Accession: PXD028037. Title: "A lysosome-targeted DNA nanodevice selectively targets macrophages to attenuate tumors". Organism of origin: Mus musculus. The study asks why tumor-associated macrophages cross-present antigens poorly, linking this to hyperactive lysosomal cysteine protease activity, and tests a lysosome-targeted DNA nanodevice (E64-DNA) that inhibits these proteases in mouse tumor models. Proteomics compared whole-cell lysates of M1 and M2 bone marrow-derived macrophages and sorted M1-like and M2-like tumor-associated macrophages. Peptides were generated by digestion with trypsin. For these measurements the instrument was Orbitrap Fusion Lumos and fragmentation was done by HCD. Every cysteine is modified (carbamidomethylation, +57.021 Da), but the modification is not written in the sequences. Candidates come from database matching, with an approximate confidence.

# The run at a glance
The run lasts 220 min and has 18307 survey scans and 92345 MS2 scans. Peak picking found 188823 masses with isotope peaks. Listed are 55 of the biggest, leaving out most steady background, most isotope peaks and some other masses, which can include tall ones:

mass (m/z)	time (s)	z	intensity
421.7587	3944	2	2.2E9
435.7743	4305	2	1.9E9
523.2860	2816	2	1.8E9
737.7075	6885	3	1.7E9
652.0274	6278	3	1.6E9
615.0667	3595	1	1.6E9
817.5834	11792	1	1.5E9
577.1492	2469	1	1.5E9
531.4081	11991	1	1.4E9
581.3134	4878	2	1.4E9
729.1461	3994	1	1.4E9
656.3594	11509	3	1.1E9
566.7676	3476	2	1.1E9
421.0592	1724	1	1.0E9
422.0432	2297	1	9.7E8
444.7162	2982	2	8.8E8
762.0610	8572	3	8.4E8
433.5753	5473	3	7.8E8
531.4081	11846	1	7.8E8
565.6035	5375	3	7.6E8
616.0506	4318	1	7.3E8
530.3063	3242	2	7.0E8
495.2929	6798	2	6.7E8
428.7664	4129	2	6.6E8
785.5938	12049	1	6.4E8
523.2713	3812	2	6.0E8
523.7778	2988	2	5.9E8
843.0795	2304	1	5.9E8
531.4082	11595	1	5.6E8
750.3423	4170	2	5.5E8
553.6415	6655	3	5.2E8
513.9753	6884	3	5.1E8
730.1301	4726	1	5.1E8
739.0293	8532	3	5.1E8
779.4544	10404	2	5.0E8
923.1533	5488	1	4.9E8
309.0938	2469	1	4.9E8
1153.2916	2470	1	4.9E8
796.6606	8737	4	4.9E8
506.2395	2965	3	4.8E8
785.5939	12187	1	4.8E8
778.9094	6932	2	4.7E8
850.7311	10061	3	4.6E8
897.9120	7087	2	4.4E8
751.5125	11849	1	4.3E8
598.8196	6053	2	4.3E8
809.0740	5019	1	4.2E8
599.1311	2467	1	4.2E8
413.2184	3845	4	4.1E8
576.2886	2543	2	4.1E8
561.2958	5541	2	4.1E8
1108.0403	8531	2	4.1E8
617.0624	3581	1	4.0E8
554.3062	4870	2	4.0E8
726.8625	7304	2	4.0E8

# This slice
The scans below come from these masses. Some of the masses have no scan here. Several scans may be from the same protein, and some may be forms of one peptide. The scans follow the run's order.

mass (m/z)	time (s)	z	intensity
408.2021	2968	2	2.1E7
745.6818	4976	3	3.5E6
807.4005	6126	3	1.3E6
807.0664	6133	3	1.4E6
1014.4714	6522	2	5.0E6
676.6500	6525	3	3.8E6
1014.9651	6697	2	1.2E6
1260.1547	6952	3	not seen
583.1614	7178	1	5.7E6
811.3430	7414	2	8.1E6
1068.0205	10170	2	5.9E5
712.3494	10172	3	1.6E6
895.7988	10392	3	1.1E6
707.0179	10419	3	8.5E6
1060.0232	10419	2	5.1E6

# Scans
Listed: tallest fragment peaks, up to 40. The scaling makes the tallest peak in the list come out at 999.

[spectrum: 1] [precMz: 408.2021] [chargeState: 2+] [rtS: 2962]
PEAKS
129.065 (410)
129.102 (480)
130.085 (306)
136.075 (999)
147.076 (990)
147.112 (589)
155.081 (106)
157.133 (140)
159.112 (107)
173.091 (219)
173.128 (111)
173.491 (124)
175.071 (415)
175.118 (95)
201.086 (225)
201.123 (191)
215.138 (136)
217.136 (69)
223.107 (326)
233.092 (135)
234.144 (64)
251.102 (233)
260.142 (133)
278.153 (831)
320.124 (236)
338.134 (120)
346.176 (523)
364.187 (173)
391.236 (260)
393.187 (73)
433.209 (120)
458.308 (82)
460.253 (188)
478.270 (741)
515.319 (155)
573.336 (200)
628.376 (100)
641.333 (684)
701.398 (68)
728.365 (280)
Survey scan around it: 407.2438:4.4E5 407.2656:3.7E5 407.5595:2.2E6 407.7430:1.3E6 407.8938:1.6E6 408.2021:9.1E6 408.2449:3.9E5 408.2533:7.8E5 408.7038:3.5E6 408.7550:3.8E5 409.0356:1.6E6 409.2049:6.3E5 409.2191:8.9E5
Possible identities:
- SSYSLMK, almost certain
Fragment ions: y1-H2O (129.102), y1-NH3 (130.085), imm(Y) (136.075), a2 (147.076), y1 (147.112), int. SL-CO (173.128), b2 (175.071), int. SL (201.123), int. SY-CO (223.107), int. SY-H2O (233.092), int. SY (251.102), y2-H2O (260.142), y2 (278.153), b3-H2O (320.124), b3 (338.134), int. YSL-H2O (346.176), int. YSL (364.187), y3 (391.236), y4-H2O (460.253), y4 (478.270), y5 (641.333), y6 (728.365)

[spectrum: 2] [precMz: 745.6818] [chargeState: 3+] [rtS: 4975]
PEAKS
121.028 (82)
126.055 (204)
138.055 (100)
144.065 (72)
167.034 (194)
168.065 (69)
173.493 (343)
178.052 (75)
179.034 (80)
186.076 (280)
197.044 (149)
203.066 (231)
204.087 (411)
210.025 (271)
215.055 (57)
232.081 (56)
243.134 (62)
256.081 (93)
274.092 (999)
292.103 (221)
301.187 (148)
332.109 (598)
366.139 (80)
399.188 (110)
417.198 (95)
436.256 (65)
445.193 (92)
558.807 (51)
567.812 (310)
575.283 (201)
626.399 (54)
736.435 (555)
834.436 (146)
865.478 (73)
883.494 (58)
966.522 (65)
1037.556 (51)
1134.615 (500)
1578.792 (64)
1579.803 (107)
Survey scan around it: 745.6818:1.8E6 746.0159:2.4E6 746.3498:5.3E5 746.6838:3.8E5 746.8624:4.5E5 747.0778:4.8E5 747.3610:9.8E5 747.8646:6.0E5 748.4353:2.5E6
Possible identities:
- SDEIPATEPPQLPGK, carrying O-linked sugar of composition HexNAc1Hex1NeuAc1 (+656.228 Da) at an undetermined site, highly likely
Fragment ions: oxonium HexNAc fragment (138.055), oxonium HexNAc fragment (144.065), oxonium HexNAc-2H2O (168.065), oxonium HexNAc-H2O (186.076), b2 (203.066), oxonium HexNAc (204.087), int. EI (243.134), oxonium NeuAc-H2O (274.092), oxonium NeuAc (292.103), y3 (301.187), b3 (332.109), oxonium HexHexNAc (366.139), int. PATE (399.188), a4 (417.198), int. PPQL (436.256), b4 (445.193), y11-H2O 2+ (558.807), y11 2+ (567.812), y7 (736.435), y8 (865.478), y9 (966.522), y10 (1037.556), y11 (1134.615), Y0 (1578.792), Y0 M+1 (1579.803)

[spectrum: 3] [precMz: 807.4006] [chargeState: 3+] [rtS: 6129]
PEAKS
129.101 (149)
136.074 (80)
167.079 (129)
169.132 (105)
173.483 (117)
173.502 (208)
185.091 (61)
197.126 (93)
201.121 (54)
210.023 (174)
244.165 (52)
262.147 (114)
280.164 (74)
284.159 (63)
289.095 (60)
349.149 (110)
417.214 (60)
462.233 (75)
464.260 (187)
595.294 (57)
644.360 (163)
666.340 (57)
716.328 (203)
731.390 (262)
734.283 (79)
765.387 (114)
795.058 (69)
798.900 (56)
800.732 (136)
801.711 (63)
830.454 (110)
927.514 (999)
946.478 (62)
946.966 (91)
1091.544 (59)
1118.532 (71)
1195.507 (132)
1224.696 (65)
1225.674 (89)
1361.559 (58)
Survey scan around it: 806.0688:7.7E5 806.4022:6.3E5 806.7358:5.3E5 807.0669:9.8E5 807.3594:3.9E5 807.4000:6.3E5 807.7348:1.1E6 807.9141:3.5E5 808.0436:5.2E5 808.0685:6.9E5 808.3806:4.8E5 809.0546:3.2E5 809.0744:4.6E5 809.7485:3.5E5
Possible identities:
- QGYICQTQTDPSLPVSPTTTPK selected as M+1, highly likely
Fragment ions: y1-H2O (129.101), imm(Y) (136.074), int. PS-H2O (167.079), int. PV-CO (169.132), int. PS (185.091), int. PV (197.126), int. SL (201.121), y2 (244.165), int. PVS (284.159), int. CQ (289.095), b3 (349.149), b4 (462.233), y9 2+ (464.260), y6 (644.360), y7 (731.390), y8 (830.454), y9 (927.514), b10 (1195.507)

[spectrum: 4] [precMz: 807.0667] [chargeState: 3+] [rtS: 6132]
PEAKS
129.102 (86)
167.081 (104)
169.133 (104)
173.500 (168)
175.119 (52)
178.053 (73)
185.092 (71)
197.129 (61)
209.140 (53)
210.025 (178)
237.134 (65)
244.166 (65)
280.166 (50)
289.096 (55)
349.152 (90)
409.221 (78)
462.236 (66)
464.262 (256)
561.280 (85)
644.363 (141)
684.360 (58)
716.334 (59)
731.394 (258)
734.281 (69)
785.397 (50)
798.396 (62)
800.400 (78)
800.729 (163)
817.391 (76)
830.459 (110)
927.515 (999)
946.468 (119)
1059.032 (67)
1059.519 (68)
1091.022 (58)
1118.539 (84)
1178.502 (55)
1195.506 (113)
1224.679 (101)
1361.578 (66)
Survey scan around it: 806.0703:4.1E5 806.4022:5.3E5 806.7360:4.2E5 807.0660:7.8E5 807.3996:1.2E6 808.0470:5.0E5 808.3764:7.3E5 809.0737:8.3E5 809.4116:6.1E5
Possible identities:
- QGYICQTQTDPSLPVSPTTTPK, highly likely
Fragment ions: y1-H2O (129.102), int. PS-H2O (167.081), int. PV-CO (169.133), int. PS (185.092), int. PV (197.129), y2 (244.166), int. CQ (289.096), b3 (349.152), b4 (462.236), y9 2+ (464.262), y6 (644.363), y7 (731.394), y8 (830.459), y9 (927.515), b10 (1195.506), y12 (1224.679), b12-H2O (1361.578)

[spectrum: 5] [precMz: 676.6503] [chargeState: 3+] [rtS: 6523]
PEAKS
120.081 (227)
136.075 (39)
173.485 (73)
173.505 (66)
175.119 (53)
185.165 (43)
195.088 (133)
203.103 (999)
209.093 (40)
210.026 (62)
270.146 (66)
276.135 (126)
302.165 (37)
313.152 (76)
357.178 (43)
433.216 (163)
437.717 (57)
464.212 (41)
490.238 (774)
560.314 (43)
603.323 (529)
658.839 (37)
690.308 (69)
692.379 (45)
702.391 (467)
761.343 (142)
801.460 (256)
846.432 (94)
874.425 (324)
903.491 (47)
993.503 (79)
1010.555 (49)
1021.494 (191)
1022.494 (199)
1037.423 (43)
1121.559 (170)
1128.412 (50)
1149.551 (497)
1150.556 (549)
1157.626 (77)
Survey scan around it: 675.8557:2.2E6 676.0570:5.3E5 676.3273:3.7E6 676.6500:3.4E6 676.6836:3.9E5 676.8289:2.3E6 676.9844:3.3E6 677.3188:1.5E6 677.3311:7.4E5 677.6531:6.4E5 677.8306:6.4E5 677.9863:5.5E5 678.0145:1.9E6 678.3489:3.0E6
Possible identities:
- SSLSYEDADCVVVIGGNSR, highly likely
Fragment ions: imm(Y) (136.075), y1 (175.119), b3-H2O (270.146), y6 2+ (302.165), b4-H2O (357.178), y4 (433.216), y5 (490.238), y6 (603.323), y7 (702.391), y8 (801.460), b10 (1128.412)

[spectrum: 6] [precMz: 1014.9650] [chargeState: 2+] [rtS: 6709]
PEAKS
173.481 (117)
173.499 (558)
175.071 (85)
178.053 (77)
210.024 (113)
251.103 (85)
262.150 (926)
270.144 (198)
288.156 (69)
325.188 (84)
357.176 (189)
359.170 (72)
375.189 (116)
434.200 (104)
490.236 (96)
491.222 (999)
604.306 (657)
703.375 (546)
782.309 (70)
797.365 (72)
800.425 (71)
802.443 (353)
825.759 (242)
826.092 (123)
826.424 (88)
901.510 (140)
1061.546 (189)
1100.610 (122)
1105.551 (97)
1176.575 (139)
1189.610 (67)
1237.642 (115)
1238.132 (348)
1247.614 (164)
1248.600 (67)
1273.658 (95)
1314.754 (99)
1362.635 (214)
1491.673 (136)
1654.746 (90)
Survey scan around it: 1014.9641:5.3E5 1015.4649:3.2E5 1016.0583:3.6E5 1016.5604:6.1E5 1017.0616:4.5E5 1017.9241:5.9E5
Compared with scan 5, the neutral mass is about 0.99 Da heavier. Shifted by that mass: that scan's y4 to 434.200, y5 to 491.222, y6 to 604.306, y7 to 703.375, y8 to 802.443.
Possible identities:
- SSLSYEDADCVVVIGGN(+0.98)SR, almost certain
Fragment ions: b2 (175.071), int. SY (251.103), y2 (262.150), b3-H2O (270.144), b3 (288.156), b4-H2O (357.176), y3-H2O (359.170), b4 (375.189), y4 (434.200), y5 (491.222), y6 (604.306), y7 (703.375), y8 (802.443), y9 (901.510), y10 (1061.546), y11 (1176.575), y12 (1247.614), y13 (1362.635), y14 (1491.673), y15 (1654.746)

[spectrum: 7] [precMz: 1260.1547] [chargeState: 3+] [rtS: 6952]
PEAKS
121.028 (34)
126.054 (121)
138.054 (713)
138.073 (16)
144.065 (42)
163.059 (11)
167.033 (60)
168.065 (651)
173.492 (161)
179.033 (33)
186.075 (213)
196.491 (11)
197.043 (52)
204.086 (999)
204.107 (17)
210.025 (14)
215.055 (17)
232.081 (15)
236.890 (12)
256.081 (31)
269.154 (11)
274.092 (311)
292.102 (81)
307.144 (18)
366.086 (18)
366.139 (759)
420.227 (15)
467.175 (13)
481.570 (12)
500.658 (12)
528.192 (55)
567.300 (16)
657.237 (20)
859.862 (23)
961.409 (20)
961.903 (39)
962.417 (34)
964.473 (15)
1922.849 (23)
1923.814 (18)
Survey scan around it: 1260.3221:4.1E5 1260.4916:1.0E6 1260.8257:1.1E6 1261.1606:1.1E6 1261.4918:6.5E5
Possible identities:
- TSYCNESFYFLCK with an N-glycan of about 2060 Da, composition not settled, highly likely
Fragment ions: oxonium HexNAc fragment (138.054), oxonium HexNAc fragment (144.065), oxonium HexNAc-2H2O (168.065), oxonium HexNAc-H2O (186.075), oxonium HexNAc (204.086), oxonium NeuAc-H2O (274.092), oxonium NeuAc (292.102), y2 (307.144), oxonium HexHexNAc (366.139), y3 (420.227), oxonium Hex2HexNAc (528.192), y4 (567.300), oxonium HexHexNAcNeuAc (657.237), Y0 2+ (859.862), Y1 2+ (961.409), Y1 2+ M+1 (961.903), y7 (964.473)

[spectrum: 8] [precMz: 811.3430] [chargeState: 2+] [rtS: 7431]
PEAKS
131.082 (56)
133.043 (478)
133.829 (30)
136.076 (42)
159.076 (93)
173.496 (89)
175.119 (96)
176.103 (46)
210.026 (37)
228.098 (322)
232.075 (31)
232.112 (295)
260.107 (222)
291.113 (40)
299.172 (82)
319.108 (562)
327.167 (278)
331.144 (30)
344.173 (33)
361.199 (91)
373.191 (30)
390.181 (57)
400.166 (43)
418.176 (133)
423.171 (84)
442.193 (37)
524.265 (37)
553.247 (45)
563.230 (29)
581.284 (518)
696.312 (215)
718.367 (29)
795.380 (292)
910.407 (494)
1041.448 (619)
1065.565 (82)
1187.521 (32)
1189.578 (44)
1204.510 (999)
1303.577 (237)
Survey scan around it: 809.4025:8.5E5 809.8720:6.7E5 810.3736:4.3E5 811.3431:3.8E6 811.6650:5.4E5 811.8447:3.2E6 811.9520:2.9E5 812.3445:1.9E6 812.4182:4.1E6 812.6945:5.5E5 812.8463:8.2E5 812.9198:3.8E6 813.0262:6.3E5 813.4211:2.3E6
Possible identities:
- SACVYMDVDGYWR, almost certain
Fragment ions: a2 (131.082), imm(C(cam)) (133.043), imm(Y) (136.076), b2 (159.076), y1 (175.119), int. AC (232.075), int. CV-CO (232.112), int. CV (260.107), a3 (291.113), b3 (319.108), int. ACV (331.144), y2-NH3 (344.173), y2 (361.199), a4 (390.181), b4-H2O (400.166), b4 (418.176), int. CVY (423.171), y3 (524.265), b5-H2O (563.230), y4 (581.284), y5 (696.312), y6 (795.380), y7 (910.407), y8 (1041.448), y9 (1204.510), y10 (1303.577)

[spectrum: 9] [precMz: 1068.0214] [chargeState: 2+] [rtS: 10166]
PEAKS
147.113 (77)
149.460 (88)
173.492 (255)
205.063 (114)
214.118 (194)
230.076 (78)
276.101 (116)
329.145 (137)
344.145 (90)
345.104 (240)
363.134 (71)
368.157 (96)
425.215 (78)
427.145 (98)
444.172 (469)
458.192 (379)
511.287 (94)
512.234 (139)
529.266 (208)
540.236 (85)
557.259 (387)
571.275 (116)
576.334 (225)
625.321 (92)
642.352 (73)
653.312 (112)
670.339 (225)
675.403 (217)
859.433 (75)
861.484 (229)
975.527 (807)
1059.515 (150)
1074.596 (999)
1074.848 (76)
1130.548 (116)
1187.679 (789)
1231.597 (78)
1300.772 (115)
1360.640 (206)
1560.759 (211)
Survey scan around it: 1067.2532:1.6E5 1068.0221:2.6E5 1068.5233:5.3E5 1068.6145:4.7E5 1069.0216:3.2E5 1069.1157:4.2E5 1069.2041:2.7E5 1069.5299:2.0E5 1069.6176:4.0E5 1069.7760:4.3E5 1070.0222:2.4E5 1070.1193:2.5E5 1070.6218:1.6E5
Possible identities:
- M(+15.99)GASLVSIETAAESSFLSYR, almost certain
Fragment ions: b2 (205.063), b3 (276.101), b4 (363.134), y3 (425.215), b6-CH4SO (511.287), y10-NH3 2+ (557.259), y7 (859.433), y9 (1059.515), y10 (1130.548), y11 (1231.597), y12 (1360.640), y14 (1560.759)

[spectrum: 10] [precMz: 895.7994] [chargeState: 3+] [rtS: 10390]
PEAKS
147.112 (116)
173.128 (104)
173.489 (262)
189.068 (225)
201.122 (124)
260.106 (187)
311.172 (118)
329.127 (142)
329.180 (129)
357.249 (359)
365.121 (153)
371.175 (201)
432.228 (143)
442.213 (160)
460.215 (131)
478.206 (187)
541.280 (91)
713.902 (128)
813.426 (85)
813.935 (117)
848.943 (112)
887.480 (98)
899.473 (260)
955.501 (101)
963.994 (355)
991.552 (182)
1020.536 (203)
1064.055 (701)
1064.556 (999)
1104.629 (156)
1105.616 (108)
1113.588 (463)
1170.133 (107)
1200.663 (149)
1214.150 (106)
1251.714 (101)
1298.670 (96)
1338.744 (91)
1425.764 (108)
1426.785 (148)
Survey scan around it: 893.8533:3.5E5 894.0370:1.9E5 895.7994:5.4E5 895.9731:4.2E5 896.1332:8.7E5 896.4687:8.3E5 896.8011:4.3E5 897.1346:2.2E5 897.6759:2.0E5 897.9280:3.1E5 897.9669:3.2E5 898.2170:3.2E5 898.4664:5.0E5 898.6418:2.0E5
Possible identities:
- MGASLVSIETAAESSFLSYRVEPLK, almost certain
Fragment ions: y1 (147.112), int. SL-CO (173.128), b2 (189.068), int. SL (201.122), b3 (260.106), b4-H2O (329.127), int. GASL (329.180), y3 (357.249), a5 (432.228), b5-H2O (442.213), b5 (460.215), b6-H2O (541.280), y14 2+ (813.426), y15 2+ (848.943), y16 2+ (899.473), y17 2+ (963.994), y8 (991.552), y18 2+ (1020.536), y19 2+ (1064.055), y19 2+ M+1 (1064.556), y9 (1104.629), y20 2+ (1113.588), y21 2+ (1170.133), y10 (1251.714), y11 (1338.744), y12 (1425.764)

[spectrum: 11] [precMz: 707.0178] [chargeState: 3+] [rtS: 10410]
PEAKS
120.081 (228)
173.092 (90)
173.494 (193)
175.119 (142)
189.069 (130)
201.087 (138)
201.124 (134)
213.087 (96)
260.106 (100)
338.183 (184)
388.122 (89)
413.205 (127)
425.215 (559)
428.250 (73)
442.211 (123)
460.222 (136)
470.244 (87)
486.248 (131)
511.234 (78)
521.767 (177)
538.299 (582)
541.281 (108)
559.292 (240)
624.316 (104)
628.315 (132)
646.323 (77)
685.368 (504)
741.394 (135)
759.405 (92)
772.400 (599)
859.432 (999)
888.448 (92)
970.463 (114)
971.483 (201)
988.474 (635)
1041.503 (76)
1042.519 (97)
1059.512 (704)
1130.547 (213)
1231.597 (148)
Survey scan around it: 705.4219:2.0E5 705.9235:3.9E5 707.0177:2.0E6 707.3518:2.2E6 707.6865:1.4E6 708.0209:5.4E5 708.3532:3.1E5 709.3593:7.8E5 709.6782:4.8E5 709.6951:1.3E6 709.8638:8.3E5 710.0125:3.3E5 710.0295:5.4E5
Compared with scan 9, this peptide measures about 16.00 Da lighter. Shared peaks include that scan's y3, y7, y9, y10 and y11. Moved by the same mass: scan 9's b2 to 189.069, b3 to 260.106.
Possible identities:
- MGASLVSIETAAESSFLSYR, almost certain
Fragment ions: imm(F) (120.081), int. TA (173.092), y1 (175.119), b2 (189.069), int. AE (201.087), int. SL (201.124), b3 (260.106), y2 (338.183), y3 (425.215), b5-H2O (442.211), b5 (460.222), y4 (538.299), b6-H2O (541.281), b6 (559.292), b7-H2O (628.315), b7 (646.323), y5 (685.368), b8-H2O (741.394), b8 (759.405), y6 (772.400), y7 (859.432), b9 (888.448), y8-H2O (970.463), b10-H2O (971.483), y8 (988.474), y9-H2O (1041.503), b11-H2O (1042.519), y9 (1059.512), y10 (1130.547), y11 (1231.597)

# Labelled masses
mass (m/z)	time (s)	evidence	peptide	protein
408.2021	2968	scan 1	SSYSLMK	Mrc1
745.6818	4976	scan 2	SDEIPATEPPQLPGK, carrying O-linked sugar of composition HexNAc1Hex1NeuAc1 (+656.228 Da) at an undetermined site	Mrc1
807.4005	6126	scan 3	QGYICQTQTDPSLPVSPTTTPK selected as M+1	Mrc1
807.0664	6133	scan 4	QGYICQTQTDPSLPVSPTTTPK	Mrc1
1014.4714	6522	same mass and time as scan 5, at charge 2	SSLSYEDADCVVVIGGNSR	Mrc1
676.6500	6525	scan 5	SSLSYEDADCVVVIGGNSR	Mrc1
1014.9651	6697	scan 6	SSLSYEDADCVVVIGGN(+0.98)SR	Mrc1
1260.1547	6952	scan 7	TSYCNESFYFLCK carrying about 2060 Da of N-glycan of unsettled composition	Mrc1
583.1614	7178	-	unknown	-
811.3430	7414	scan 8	SACVYMDVDGYWR	Mrc1
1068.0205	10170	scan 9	M(+15.99)GASLVSIETAAESSFLSYR	Mrc1
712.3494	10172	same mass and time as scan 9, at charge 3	M(+15.99)GASLVSIETAAESSFLSYR	Mrc1
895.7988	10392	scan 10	MGASLVSIETAAESSFLSYRVEPLK	Mrc1
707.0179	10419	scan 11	MGASLVSIETAAESSFLSYR	Mrc1
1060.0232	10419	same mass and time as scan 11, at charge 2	MGASLVSIETAAESSFLSYR	Mrc1

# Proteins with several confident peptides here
- Scans 1, 2, 3, 4, 5, 6, 7, 8, 9, 10 and 11: 8 peptides of Macrophage mannose receptor 1 (Mrc1, Q61830). These scans cover residues 1042-1060, 1074-1095, 1104-1110, 1187-1212, 1214-1228 and 1265-1289 of its 1456 residues.